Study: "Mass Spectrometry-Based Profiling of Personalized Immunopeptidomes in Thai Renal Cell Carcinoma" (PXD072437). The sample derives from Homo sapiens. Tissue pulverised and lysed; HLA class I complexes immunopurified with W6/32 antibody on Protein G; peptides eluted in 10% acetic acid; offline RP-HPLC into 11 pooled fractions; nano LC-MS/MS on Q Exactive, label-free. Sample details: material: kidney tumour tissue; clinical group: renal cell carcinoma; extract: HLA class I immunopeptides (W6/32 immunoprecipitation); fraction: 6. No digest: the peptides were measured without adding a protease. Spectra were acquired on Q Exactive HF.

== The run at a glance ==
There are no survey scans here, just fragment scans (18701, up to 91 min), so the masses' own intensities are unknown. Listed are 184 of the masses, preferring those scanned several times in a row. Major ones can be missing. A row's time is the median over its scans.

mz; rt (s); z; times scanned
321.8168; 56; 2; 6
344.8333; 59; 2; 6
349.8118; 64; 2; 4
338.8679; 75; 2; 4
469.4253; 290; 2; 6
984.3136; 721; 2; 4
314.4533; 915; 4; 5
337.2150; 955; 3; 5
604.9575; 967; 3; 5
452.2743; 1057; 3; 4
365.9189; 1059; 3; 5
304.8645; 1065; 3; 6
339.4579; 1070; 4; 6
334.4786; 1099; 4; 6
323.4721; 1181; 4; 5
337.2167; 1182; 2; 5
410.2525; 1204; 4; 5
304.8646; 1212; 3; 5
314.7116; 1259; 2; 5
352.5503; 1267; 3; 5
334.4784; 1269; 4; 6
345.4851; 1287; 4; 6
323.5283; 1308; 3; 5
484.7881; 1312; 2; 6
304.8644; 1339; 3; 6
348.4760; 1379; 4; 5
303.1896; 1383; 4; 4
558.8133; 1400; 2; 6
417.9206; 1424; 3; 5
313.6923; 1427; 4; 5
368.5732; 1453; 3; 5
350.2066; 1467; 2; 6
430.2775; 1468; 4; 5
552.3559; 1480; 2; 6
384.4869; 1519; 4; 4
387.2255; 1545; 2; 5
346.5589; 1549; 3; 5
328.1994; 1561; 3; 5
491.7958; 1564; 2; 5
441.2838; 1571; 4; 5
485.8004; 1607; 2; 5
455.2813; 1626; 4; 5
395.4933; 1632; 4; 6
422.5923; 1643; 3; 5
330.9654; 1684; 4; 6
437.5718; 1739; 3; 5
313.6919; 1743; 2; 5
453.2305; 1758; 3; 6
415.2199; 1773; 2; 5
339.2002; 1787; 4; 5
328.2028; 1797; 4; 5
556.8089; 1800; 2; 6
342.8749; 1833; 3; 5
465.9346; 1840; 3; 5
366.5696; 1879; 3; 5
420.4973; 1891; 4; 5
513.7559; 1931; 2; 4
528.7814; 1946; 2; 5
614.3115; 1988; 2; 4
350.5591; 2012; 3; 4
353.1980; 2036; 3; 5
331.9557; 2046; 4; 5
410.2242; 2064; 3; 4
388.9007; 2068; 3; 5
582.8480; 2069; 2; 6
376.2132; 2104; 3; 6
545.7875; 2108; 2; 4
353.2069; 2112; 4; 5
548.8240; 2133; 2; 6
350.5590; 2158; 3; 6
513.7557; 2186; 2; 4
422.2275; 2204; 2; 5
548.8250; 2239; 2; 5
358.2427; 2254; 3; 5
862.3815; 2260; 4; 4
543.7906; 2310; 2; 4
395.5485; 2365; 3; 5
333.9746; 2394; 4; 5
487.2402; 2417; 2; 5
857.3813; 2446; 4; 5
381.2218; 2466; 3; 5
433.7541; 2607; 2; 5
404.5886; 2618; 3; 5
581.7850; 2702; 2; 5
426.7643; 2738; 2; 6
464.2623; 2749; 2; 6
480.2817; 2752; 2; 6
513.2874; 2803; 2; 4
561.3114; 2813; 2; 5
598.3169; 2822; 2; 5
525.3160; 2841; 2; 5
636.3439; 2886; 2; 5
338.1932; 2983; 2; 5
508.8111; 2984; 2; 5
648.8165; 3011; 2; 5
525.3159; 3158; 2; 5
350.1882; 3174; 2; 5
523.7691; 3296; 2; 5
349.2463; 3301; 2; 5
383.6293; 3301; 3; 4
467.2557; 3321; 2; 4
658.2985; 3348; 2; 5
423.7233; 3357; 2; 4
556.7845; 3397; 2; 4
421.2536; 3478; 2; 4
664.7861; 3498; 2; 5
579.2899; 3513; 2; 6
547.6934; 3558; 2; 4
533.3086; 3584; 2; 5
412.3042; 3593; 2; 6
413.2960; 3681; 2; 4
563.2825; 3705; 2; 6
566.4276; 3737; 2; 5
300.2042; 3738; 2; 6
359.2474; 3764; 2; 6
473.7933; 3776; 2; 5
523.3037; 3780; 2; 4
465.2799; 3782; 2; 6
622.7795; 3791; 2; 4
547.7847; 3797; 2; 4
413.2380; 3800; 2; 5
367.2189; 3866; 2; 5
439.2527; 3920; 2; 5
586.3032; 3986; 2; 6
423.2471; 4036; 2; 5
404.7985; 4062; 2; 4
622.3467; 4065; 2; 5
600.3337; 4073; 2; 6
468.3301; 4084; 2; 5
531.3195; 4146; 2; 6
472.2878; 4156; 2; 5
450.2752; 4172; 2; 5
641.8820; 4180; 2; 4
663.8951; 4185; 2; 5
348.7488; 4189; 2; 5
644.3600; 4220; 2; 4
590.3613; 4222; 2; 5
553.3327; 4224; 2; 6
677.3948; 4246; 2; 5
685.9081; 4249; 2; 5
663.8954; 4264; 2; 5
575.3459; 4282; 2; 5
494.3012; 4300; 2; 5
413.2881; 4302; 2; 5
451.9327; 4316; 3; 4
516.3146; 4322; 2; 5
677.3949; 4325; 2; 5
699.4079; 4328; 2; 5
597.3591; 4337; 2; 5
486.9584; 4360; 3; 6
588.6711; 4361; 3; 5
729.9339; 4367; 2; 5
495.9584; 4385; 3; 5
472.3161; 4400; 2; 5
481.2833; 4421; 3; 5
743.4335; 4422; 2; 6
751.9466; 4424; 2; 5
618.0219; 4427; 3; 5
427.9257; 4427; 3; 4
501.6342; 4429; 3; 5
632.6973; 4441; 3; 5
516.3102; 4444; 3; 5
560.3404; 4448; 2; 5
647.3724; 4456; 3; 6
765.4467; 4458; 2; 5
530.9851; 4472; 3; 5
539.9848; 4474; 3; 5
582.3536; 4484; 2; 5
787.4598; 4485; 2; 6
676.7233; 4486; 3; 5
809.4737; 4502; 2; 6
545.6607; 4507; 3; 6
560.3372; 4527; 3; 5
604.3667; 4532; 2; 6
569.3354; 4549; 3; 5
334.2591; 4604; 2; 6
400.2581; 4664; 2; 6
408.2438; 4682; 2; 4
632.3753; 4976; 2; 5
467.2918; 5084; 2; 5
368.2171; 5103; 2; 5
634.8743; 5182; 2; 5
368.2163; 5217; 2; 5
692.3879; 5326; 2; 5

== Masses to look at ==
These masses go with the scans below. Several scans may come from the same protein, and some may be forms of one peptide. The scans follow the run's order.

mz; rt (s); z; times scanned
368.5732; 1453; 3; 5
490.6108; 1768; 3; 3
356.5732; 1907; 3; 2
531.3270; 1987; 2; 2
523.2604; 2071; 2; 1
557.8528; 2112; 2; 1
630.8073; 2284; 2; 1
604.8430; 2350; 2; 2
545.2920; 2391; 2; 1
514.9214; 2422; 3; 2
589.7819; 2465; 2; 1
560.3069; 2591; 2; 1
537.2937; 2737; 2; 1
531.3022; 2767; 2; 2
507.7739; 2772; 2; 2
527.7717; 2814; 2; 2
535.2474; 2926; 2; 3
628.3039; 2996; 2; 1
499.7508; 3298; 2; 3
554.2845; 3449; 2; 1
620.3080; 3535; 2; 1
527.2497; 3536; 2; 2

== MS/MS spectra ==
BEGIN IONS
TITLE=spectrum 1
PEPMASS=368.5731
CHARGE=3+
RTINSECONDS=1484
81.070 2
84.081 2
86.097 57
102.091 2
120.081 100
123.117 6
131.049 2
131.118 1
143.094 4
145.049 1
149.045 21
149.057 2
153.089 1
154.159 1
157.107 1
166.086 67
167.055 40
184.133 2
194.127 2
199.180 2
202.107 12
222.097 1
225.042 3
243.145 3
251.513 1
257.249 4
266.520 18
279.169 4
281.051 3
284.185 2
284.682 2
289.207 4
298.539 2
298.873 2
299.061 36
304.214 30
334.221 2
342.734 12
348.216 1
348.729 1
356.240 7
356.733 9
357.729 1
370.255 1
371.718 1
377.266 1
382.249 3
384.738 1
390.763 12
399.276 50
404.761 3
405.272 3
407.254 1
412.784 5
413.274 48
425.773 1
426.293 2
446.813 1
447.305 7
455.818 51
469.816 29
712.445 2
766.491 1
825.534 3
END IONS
Annotation:
y1	166.086
y2	279.169
b6	712.445
b6^2	356.733
b7	825.534
b7^2	413.274
b8^2	469.816
b6-17^2	348.216
b7-17^2	404.761
Imm-K-17	84.081
Imm-L/I	86.097
Imm-F	120.081
Putative peptide: RTRKGILLF (prob. 0.90)

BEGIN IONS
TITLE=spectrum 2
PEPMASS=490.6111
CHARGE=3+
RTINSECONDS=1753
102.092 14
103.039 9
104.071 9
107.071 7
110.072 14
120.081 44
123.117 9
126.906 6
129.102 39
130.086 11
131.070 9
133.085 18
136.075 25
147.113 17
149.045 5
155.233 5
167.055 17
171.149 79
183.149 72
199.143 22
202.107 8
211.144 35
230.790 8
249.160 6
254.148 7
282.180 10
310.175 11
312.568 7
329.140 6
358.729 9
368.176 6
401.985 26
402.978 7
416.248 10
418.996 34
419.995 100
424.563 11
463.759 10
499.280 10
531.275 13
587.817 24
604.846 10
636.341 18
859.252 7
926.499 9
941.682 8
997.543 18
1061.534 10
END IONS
Annotation:
y1	147.113
y2	310.175
y8	1061.534
y8^2	531.275
y9^2	587.817
y10^2	636.341
y10^3	424.563
b2	199.143
y1-18	129.102
y1-17	130.086
y8-64	997.543
a2	171.149
internal-PLA	282.180
Imm-Y	136.075
Putative peptide: VVPLATYM[Oxidation]RIYK (prob. 0.90)

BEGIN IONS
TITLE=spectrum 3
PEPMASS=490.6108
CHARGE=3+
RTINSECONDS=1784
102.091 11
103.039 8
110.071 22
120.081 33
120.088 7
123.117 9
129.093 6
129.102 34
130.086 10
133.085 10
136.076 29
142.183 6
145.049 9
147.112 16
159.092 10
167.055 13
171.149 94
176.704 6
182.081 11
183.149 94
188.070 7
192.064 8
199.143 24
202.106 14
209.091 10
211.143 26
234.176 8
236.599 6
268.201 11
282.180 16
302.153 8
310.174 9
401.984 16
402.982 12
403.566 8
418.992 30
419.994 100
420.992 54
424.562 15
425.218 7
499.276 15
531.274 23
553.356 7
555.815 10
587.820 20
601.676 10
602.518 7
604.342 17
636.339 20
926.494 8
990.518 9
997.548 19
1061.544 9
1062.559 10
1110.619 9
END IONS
Same precursor as scan 2. The peaks in common include scan 2's b2, y1, y2, y8, y8^2, y9^2, y10^2 and y10^3.
Annotation:
y1	147.112
y2	310.174
y7	990.518
y8	1061.544
y8^2	531.274
y9^2	587.820
y10^2	636.339
y10^3	424.562
b2	199.143
y1-18	129.102
y1-17	130.086
y8-64	997.548
y8-64^2	499.276
y9-64	1110.619
y9-64^2	555.815
y10-64^2	604.342
a2	171.149
a3	268.201
internal-PLA	282.180
Imm-Y	136.076
Putative peptide: VVPLATYM[Oxidation]RIYK (prob. 0.99)

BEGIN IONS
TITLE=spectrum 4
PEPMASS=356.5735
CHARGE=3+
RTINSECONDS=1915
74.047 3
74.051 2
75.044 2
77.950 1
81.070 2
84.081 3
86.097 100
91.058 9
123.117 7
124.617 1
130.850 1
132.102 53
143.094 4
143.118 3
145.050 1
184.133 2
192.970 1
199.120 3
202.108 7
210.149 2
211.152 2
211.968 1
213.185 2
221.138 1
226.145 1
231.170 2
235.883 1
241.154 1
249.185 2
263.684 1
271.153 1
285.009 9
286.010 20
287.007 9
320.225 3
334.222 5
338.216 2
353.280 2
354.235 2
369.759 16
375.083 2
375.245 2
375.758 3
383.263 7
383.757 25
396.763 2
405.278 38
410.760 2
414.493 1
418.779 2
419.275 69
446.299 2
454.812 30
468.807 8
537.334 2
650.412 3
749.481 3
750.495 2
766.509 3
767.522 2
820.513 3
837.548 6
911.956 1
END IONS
Annotation:
y1	132.102
y2	231.170
b3^2	221.138
b5^2	334.222
b6	766.509
b6^2	383.757
b7	837.548
b7^2	419.275
b8^2	468.807
y4-18	383.263
b5-17	650.412
b6-17	749.481
b6-17^2	375.245
b7-17	820.513
b7-17^2	410.760
Imm-L/I	86.097
Putative peptide: RQRLLVAVL (prob. 0.99)

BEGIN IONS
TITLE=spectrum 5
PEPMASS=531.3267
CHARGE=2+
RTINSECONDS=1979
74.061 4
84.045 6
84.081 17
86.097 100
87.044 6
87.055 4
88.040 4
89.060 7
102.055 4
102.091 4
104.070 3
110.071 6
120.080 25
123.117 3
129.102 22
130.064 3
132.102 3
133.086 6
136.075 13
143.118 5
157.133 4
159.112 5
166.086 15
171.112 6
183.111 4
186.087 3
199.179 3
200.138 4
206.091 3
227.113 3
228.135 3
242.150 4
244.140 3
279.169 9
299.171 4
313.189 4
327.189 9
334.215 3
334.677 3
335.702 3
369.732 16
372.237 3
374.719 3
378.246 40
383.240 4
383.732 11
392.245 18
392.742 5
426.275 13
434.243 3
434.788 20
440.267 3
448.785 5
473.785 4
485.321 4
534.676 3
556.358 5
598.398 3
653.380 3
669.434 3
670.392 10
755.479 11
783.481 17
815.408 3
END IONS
Annotation:
y1	166.086
y2	279.169
b2	244.140
b3	372.237
b4	485.321
b5	556.358
b6	670.392
b6^2	335.702
b7	783.481
b7^2	392.245
b8^2	448.785
b2-17	227.113
b6-17	653.380
b6-17^2	327.189
b7-18^2	383.240
b7-17^2	383.732
b8-17^2	440.267
internal-AN	186.087
internal-NI-28	200.138
internal-NI	228.135
internal-LAN	299.171
Imm-K-17	84.081
Imm-L/I	86.097
Imm-N	87.055
Imm-F	120.080
Putative peptide: RSKLANILF (prob. 0.99)

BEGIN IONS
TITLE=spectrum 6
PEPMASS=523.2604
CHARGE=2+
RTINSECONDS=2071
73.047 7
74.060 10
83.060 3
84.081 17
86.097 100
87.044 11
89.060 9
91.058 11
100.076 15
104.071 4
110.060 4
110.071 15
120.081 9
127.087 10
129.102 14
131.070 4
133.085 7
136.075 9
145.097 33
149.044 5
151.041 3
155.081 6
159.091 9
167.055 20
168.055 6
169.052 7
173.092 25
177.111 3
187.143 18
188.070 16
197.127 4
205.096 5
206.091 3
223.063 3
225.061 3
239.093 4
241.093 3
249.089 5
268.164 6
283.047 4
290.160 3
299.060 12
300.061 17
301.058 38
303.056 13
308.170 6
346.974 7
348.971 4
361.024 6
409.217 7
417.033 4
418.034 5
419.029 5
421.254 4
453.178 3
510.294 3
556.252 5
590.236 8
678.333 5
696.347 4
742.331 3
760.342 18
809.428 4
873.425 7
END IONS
Annotation:
y1	205.096
y3	453.178
y4	590.236
y6	760.342
y7	873.425
b2	173.092
y6-64	696.347
y6-18	742.331
y7-64	809.428
b2-18	155.081
b3-18	268.164
a2	145.097
internal-GLH	308.170
internal-GLHT	409.217
internal-IGLH	421.254
Imm-T	74.060
Imm-L/I	86.097
Imm-H	110.071
Imm-W	159.091
Putative peptide: ATIGLHTM[Oxidation]W (prob. 0.99)

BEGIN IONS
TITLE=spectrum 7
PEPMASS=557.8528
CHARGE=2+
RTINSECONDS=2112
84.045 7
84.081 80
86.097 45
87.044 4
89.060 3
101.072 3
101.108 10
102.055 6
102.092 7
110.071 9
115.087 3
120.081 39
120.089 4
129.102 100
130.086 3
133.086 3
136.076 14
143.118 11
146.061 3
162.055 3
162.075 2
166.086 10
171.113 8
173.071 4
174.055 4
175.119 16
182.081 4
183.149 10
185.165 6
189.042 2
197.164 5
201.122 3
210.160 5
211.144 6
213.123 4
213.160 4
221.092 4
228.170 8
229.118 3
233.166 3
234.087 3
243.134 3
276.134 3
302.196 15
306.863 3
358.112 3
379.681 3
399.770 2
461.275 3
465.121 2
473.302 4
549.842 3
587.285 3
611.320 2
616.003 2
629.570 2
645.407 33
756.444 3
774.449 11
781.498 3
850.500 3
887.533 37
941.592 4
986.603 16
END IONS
Annotation:
y1	175.119
y5	645.407
y6	774.449
y7	887.533
y8	986.603
b2	228.170
y6-18	756.444
b2-18	210.160
b2-17	211.144
a1	101.108
Imm-E-18	84.045
Imm-K-17	84.081
Imm-L/I	86.097
Imm-E	102.055
Imm-F	120.081
Putative peptide: KVLEPFLLR (prob. 0.99)

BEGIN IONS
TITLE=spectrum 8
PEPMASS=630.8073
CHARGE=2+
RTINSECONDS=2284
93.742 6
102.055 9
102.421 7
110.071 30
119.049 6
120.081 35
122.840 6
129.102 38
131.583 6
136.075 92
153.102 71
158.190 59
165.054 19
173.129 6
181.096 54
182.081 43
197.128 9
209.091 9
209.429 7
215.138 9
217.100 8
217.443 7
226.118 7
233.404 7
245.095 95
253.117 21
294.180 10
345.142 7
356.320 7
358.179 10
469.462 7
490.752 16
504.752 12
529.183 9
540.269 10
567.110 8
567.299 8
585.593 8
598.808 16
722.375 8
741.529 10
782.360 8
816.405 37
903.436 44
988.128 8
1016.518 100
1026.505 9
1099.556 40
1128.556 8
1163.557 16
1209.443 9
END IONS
Annotation:
y1	182.081
y2	253.117
y6	816.405
y7	903.436
y8	1016.518
y9	1163.557
b2	245.095
b3	358.179
b8^2	504.752
b9^2	540.269
y9-64	1099.556
b2-64	181.096
b3-64	294.180
a2	217.100
p-64^2	598.808
Imm-F	120.081
Imm-Y	136.075
Putative peptide: PM[Oxidation]LSPRFYAY (prob. 0.99)

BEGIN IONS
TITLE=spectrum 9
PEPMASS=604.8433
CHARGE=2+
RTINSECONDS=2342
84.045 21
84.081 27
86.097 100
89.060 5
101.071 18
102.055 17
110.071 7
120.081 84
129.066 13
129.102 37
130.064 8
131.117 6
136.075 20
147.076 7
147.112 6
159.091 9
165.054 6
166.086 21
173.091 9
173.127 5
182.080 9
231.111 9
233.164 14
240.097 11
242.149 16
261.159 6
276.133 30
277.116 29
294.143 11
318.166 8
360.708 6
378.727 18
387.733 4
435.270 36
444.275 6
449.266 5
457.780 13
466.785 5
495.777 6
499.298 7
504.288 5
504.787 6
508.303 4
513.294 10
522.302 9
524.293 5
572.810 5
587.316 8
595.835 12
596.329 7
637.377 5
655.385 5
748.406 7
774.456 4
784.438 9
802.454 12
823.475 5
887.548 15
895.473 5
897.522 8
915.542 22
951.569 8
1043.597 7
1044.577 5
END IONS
Annotation:
y1	166.086
y2	294.143
y6	823.475
y7	951.569
b5	655.385
b6	802.454
b7	915.542
b8	1043.597
b8^2	522.302
y2-18	276.133
y2-17	277.116
b2-18	240.097
b4-18	524.293
b5-18	637.377
b6-18	784.438
b7-18	897.522
b7-18^2	449.266
b8-18^2	513.294
a1	102.055
a6	774.456
a7	887.548
p-18^2	595.835
p-17^2	596.329
internal-LF-28	233.164
internal-LQ	242.149
internal-LF	261.159
Imm-E-18	84.045
Imm-K-17	84.081
Imm-L/I	86.097
Imm-Q	101.071
Imm-F	120.081
Putative peptide: EQKRLFLQF (prob. 0.99)

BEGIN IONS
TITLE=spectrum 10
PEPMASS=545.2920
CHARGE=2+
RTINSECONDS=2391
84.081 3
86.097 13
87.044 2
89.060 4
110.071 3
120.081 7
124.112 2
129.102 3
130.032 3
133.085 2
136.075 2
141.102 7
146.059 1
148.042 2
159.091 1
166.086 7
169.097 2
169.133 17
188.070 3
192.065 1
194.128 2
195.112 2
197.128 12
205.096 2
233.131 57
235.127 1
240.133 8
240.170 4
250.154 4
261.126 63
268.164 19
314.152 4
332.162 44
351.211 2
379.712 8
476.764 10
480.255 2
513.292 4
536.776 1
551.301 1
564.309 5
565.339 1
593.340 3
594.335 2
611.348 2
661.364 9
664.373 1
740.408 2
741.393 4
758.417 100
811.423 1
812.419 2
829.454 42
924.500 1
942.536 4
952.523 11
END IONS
Annotation:
y1	166.086
y4	564.309
y5	661.364
y6	758.417
y6^2	379.712
y7	829.454
y8	942.536
b2	261.126
b3	332.162
b8	924.500
y6-18	740.408
y6-17	741.393
y7-17	812.419
b2-64	197.128
b3-64	268.164
b3-18	314.152
a2	233.131
p-64^2	513.292
p-17^2	536.776
internal-AP-28	141.102
internal-AP	169.097
internal-PP	195.112
internal-PPR	351.211
internal-PPRE	480.255
internal-PPREL	593.340
Imm-L/I	86.097
Imm-F	120.081
Putative peptide: M[Oxidation]LAPPRELF (prob. 0.99)

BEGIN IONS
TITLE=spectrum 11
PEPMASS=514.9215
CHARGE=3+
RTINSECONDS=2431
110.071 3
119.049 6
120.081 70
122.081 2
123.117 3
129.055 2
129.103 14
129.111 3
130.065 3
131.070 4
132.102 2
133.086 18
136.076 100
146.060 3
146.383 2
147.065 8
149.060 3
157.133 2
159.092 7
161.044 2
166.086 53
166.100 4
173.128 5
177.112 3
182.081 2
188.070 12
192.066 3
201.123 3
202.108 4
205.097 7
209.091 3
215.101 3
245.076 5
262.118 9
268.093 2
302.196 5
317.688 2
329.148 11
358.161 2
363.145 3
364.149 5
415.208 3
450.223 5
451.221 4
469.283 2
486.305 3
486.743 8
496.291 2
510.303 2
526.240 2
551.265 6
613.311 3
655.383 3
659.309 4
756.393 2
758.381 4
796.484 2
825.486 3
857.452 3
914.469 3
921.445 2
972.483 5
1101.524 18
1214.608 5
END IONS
Annotation:
y1	166.086
y2	329.148
b5	659.309
b6	758.381
b7	857.452
b8	972.483
b8^2	486.743
b9	1101.524
b9^2	551.265
b10	1214.608
internal-VD	215.101
internal-DE	245.076
internal-DEI	358.161
Imm-H	110.071
Imm-F	120.081
Imm-Y	136.076
Putative peptide: KTYHEVVDEIYF (prob. 0.99)

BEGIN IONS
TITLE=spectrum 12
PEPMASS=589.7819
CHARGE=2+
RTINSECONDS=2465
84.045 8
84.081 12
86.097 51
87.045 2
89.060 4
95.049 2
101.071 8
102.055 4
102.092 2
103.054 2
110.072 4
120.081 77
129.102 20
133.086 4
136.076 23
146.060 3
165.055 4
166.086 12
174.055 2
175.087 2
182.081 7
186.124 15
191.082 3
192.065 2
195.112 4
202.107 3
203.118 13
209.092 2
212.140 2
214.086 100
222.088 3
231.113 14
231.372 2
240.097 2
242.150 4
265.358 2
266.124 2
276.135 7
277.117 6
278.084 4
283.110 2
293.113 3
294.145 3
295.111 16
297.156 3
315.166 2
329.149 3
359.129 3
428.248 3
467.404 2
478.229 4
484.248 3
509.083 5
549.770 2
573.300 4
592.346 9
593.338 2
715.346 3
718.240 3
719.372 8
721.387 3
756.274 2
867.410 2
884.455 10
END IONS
Annotation:
y1	166.086
y2	294.145
y5	592.346
y6	721.387
y7	884.455
b2	295.111
y2-18	276.135
y2-17	277.117
b2-64	231.113
b7-18	867.410
internal-EGK-18	297.156
internal-EGK	315.166
internal-EGKL	428.248
internal-YEGK	478.229
Imm-E-18	84.045
Imm-K-17	84.081
Imm-L/I	86.097
Imm-Q	101.071
Imm-E	102.055
Imm-F	120.081
Imm-Y	136.076
Putative peptide: FM[Oxidation]YEGKLQF (prob. 0.99)

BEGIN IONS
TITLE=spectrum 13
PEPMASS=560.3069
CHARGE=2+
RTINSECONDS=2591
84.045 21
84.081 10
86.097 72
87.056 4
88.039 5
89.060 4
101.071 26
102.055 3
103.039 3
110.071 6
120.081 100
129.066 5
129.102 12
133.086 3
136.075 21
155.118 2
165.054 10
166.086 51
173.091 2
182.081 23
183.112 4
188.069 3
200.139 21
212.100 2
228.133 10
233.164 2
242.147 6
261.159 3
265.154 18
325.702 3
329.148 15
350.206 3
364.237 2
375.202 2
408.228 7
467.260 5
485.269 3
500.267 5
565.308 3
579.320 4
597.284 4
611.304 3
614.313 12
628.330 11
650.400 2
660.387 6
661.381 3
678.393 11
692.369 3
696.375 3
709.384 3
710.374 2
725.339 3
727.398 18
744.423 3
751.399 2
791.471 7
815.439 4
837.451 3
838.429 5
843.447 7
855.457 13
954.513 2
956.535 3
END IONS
Annotation:
y1	166.086
y2	265.154
b2	228.133
b4	485.269
b5	614.313
b6	727.398
b7	855.457
y3-18	375.202
b4-18	467.260
b5-17	597.284
b6-18	709.384
b6-17	710.374
b7-18	837.451
b7-17	838.429
a1	87.056
a2	200.139
internal-LQ	242.147
internal-LKEE	500.267
Imm-E-18	84.045
Imm-K-17	84.081
Imm-L/I	86.097
Imm-Q	101.071
Imm-E	102.055
Imm-F	120.081
Putative peptide: NLKEELQVF (prob. 0.95)

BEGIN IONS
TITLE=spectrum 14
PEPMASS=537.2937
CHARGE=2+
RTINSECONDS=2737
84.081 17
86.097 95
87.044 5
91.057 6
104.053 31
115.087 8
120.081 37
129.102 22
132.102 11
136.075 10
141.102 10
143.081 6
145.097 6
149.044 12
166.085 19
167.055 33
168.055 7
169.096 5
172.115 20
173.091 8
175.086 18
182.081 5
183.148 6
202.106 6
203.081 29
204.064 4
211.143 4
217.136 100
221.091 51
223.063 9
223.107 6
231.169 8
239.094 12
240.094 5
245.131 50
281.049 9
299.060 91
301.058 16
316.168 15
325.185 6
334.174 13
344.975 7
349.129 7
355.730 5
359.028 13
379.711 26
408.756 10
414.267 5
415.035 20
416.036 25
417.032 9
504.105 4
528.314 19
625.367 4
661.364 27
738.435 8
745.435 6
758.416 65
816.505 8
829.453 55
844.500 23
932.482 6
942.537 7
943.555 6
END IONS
Compared with scan 10, this peptide measures about 16.00 Da lighter. Shared peaks include scan 10's y1, y5, y6, y6^2, y7 and y8. Shifted by that mass: scan 10's b2 to 245.131, b3 to 316.168.
Annotation:
y1	166.085
y5	661.364
y6	758.416
y6^2	379.711
y7	829.453
y8	942.537
b2	245.131
b3	316.168
a2	217.136
internal-AP-28	141.102
internal-AP	169.096
Imm-L/I	86.097
Imm-M	104.053
Imm-F	120.081
Putative peptide: MLAPPRELF (prob. 0.99)

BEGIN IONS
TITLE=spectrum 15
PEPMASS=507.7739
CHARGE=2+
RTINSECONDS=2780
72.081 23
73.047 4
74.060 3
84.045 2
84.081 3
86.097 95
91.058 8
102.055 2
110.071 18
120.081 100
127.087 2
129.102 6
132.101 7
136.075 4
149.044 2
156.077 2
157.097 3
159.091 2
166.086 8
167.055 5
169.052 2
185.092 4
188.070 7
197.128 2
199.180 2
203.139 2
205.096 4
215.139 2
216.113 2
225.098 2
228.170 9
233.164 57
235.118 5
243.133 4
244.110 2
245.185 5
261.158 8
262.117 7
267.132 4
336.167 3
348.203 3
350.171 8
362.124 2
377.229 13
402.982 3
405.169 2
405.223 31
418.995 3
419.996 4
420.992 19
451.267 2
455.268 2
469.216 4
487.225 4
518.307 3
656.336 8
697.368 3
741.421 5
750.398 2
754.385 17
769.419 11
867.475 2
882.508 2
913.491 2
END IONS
Annotation:
y1	166.086
y3	350.171
y4	487.225
y6	697.368
y7	754.385
y8	867.475
b2	261.158
y4-18	469.216
a2	233.164
internal-PS-28	157.097
internal-PS	185.092
internal-HP	235.118
internal-PLH	348.203
internal-GPLH	405.223
Imm-L/I	86.097
Imm-H	110.071
Imm-F	120.081
Putative peptide: FLGPLHPSF (prob. 0.99)

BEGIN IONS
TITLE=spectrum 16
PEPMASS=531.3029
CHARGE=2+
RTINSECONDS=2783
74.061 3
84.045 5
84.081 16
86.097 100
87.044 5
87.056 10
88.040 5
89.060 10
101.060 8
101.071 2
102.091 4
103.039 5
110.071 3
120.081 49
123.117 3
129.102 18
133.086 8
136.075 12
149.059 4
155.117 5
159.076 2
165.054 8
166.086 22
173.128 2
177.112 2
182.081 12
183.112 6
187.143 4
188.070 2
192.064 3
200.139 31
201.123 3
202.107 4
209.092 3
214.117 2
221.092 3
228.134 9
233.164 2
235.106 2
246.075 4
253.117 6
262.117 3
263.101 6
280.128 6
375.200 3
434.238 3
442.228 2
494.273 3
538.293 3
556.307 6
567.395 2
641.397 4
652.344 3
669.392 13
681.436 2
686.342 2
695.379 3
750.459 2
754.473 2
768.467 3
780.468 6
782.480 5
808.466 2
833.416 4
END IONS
Annotation:
y1	166.086
y2	280.128
b5	556.307
b6	669.392
b7	782.480
y2-18	262.117
y2-17	263.101
y3-18	375.200
b5-18	538.293
a6	641.397
internal-IN-28	200.139
internal-VN	214.117
internal-IN	228.134
internal-NVDI	442.228
Imm-K-17	84.081
Imm-L/I	86.097
Imm-N	87.056
Imm-D	88.040
Imm-F	120.081
Putative peptide: KVNVDIINF (prob. 0.90)

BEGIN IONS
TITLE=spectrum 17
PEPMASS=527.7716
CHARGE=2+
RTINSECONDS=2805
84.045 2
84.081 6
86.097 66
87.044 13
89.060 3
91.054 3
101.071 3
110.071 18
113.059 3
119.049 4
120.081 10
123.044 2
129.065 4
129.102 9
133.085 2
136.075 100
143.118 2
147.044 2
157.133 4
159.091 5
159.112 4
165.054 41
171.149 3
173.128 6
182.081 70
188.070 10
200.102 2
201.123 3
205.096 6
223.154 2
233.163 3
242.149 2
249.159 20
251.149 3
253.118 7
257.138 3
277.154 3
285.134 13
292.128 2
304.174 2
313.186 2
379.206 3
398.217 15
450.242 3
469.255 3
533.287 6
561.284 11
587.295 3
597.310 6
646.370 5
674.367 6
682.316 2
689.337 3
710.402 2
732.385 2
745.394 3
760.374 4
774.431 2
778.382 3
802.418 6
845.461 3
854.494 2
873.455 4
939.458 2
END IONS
Annotation:
y1	182.081
y2	253.118
y7	778.382
b2	277.154
b4	561.284
b5	674.367
b6	745.394
b7	802.418
b8	873.455
y3-18	292.128
a2	249.159
a4	533.287
a5	646.370
a7	774.431
a8	845.461
internal-AG-28	101.071
internal-AG	129.065
internal-AGA	200.102
internal-HI-28	223.154
internal-IAG	242.149
internal-HI	251.149
internal-FH-28	257.138
internal-FH	285.134
internal-IAGA	313.186
internal-HIAG	379.206
internal-LFH	398.217
internal-FHIA	469.255
Imm-L/I	86.097
Imm-H	110.071
Imm-F	120.081
Imm-Y	136.075
Putative peptide: YLFHIAGAY (prob. 0.99)

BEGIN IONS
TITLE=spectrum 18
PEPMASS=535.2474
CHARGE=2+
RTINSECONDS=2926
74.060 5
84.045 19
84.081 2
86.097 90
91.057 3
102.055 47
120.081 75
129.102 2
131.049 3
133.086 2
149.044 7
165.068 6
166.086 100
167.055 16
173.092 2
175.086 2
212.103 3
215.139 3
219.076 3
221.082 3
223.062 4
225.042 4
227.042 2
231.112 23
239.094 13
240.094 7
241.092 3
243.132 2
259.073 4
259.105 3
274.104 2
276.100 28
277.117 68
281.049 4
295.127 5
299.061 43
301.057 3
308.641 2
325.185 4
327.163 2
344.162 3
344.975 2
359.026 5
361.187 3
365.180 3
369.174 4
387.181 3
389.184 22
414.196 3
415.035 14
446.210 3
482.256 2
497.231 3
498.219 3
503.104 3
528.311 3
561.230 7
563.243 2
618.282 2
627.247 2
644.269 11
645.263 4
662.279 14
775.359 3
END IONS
Annotation:
y1	166.086
y2	295.127
b2	276.100
b3	389.184
b4	446.210
b5	561.230
b6	662.279
b7	775.359
y2-18	277.117
b2-64	212.103
b2-17	259.073
b3-64	325.185
b5-64	497.231
b6-18	644.269
a3	361.187
internal-TI	215.139
internal-IE	243.132
internal-GDT	274.104
internal-QIGD	414.196
Imm-T	74.060
Imm-E-18	84.045
Imm-L/I	86.097
Imm-E	102.055
Imm-F	120.081
Putative peptide: M[Oxidation]QIGDTIEF (prob. 0.99)

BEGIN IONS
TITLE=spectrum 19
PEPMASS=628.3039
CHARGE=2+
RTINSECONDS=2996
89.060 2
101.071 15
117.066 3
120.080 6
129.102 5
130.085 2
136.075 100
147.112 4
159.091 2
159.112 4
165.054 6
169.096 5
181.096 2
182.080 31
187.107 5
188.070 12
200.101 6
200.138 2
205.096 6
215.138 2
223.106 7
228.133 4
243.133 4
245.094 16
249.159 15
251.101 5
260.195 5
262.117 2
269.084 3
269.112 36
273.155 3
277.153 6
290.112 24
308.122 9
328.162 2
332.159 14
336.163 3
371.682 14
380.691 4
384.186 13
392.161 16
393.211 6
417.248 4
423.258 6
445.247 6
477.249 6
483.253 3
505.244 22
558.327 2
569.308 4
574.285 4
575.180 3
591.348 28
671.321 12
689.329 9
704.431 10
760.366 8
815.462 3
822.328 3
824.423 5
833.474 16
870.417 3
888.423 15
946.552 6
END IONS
Annotation:
y1	182.080
y2	269.112
b2	245.094
b3	392.161
b4	505.244
b6	689.329
b7	760.366
b8	888.423
y2-18	251.101
b2-64	181.096
b3-64	328.162
b6-18	671.321
b8-64	824.423
b8-18	870.417
a4	477.249
internal-VS-28	159.112
internal-VS-18	169.096
internal-VS	187.107
internal-AQ	200.101
internal-QV-28	200.138
internal-QV	228.133
internal-PSAQ	384.186
internal-PSAQV	483.253
Imm-Q	101.071
Imm-F	120.080
Imm-Y	136.075
Putative peptide: PM[Oxidation]FLPSAQVSY (prob. 0.99)

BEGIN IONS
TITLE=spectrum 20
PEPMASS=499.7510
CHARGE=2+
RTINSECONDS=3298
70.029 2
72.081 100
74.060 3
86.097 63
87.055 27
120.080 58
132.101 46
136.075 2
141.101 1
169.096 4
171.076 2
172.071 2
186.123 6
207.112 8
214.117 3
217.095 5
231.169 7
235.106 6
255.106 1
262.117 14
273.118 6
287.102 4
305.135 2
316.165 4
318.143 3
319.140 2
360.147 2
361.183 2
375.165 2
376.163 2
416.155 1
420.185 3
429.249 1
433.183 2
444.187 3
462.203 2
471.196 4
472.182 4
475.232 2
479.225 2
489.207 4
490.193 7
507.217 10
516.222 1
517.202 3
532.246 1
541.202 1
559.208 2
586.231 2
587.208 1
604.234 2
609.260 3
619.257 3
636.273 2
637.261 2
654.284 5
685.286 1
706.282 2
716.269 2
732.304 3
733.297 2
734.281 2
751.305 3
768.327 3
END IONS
Annotation:
y1	132.101
y2	231.169
b2	235.106
b5	507.217
b6	654.284
b7	768.327
b2-18	217.095
b3-18	318.143
b4-18	375.165
b5-18	489.207
b5-17	490.193
b6-18	636.273
b6-17	637.261
b7-17	751.305
a2	207.112
a5	479.225
internal-GN	172.071
internal-NV-28	186.123
internal-NV	214.117
internal-TGN-18	255.106
internal-NF	262.117
internal-TGN	273.118
internal-GNF	319.140
internal-STGN	360.147
internal-FNV	361.183
internal-TGNF	420.185
internal-GNFN	433.183
Imm-V	72.081
Imm-T	74.060
Imm-L/I	86.097
Imm-N	87.055
Imm-F	120.080
Putative peptide: FSTGNFNVL (prob. 0.98)

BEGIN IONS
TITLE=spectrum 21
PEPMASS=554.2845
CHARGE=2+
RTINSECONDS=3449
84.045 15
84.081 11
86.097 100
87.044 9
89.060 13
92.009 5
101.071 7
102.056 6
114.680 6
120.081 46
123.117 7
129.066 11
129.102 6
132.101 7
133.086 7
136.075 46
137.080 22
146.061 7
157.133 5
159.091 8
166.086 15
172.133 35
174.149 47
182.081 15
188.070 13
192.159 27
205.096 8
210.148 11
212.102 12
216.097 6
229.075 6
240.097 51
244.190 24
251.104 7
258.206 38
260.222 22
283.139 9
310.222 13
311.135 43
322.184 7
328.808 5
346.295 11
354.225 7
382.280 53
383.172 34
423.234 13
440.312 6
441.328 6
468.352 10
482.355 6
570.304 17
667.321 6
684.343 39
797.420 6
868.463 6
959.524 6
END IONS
Annotation:
y1	166.086
y2	322.184
y3	423.234
y4	570.304
y5	684.343
y6	797.420
y7	868.463
b2	240.097
b3	311.135
b6-18	667.321
a1	84.045
a2	212.102
a3	283.139
Imm-L/I	86.097
Imm-Q	101.071
Imm-F	120.081
Putative peptide: [Gln->pyro-Glu]-QQALNFTRF (prob. 0.99)

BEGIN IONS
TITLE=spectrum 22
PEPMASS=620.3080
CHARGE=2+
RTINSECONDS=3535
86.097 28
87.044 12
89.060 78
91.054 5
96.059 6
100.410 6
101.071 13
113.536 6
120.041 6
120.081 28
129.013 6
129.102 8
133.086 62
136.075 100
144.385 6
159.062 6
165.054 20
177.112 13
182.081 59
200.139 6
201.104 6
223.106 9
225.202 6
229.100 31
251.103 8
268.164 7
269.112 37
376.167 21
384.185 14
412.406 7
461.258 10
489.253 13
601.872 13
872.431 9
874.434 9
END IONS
Relative to scan 19, the neutral mass is about 15.99 Da lighter. Shared peaks include scan 19's y1 and y2. Shifted by that mass: scan 19's b2 to 229.100, b3 to 376.167, b4 to 489.253, b8 to 872.431.
Annotation:
y1	182.081
y2	269.112
b2	229.100
b3	376.167
b4	489.253
b8	872.431
y2-18	251.103
a2	201.104
a4	461.258
internal-PSAQ	384.185
Imm-L/I	86.097
Imm-Q	101.071
Imm-F	120.081
Imm-Y	136.075
Putative peptide: PMFLPSAQVSY (prob. 0.99)

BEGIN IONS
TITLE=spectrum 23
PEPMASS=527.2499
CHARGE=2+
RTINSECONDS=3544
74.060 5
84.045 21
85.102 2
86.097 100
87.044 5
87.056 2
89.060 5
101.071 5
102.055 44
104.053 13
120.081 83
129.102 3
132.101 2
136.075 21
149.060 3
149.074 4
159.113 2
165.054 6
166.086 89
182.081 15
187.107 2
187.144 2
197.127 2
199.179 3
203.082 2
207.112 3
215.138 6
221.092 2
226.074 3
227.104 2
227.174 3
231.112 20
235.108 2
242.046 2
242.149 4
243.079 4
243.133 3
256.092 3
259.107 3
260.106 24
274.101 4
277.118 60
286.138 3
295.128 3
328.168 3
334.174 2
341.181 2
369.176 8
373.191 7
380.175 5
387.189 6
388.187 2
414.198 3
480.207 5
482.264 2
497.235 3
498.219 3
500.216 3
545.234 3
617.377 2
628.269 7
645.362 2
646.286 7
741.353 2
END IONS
Compared with scan 18, the neutral mass is about 15.99 Da lighter. Shared peaks include that scan's y1 and y2. Shifted by that mass: that scan's b2 to 260.106, b3 to 373.191, b5 to 545.234, b6 to 646.286.
Annotation:
y1	166.086
y2	295.128
b2	260.106
b3	373.191
b5	545.234
b6	646.286
y2-18	277.118
b2-17	243.079
b6-18	628.269
b7-18	741.353
internal-TI-28	187.144
internal-TI-18	197.127
internal-TI	215.138
internal-QI	242.149
internal-IE	243.133
internal-GDT-18	256.092
internal-GDT	274.101
internal-IGD	286.138
internal-IGDT	387.189
internal-QIGD	414.198
Imm-T	74.060
Imm-E-18	84.045
Imm-L/I	86.097
Imm-Q	101.071
Imm-E	102.055
Imm-M	104.053
Imm-F	120.081
Putative peptide: MQIGDTIEF (prob. 0.99)

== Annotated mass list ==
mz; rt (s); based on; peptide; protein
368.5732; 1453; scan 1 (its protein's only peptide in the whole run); RTRKGILLF; PLP2 (rests on one peptide)
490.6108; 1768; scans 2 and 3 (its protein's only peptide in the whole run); VVPLATYM[Oxidation]RIYK; RPL21 (rests on one peptide)
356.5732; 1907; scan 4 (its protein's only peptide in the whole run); RQRLLVAVL; CHPF (rests on one peptide)
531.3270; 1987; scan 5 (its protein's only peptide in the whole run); RSKLANILF; RDH14 (rests on one peptide)
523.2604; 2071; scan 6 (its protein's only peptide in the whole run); ATIGLHTM[Oxidation]W; ALG11 (rests on one peptide)
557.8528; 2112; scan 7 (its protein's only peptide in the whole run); KVLEPFLLR; CHD2 (rests on one peptide)
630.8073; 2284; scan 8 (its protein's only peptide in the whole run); PM[Oxidation]LSPRFYAY; FAM13A (rests on one peptide)
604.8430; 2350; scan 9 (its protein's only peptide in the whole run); EQKRLFLQF; UBE3A (rests on one peptide)
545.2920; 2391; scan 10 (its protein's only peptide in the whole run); M[Oxidation]LAPPRELF; CNOT11 (rests on one peptide)
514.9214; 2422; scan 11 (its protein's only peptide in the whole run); KTYHEVVDEIYF; PRPF38B (rests on one peptide)
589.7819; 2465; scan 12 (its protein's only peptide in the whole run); FM[Oxidation]YEGKLQF; ZBTB18 (rests on one peptide)
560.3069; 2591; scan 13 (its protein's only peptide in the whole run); NLKEELQVF; WDR33 (rests on one peptide)
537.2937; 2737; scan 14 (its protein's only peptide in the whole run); MLAPPRELF; CNOT11 (rests on one peptide)
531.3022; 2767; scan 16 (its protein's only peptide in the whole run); KVNVDIINF; PIPSL (or a close relative) (rests on one peptide)
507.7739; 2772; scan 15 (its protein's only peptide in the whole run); FLGPLHPSF; PNPLA2 (rests on one peptide)
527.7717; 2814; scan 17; YLFHIAGAY; TRAM1
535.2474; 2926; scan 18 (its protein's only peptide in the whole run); M[Oxidation]QIGDTIEF; CYB5R3 (rests on one peptide)
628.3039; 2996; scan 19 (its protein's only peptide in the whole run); PM[Oxidation]FLPSAQVSY; RNF214 (rests on one peptide)
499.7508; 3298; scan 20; FSTGNFNVL; TRAM1
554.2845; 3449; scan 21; [Gln->pyro-Glu]-QQALNFTRF; AKAP13
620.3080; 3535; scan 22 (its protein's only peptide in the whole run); PMFLPSAQVSY; RNF214 (rests on one peptide)
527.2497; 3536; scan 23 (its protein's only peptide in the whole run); MQIGDTIEF; CYB5R3 (rests on one peptide)

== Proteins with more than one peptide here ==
- Scans 17 and 20: 2 peptides of Translocating chain-associated membrane protein 1 (TRAM1, Q15629). These scans cover residues 203-211 and 286-294 of its 374 residues.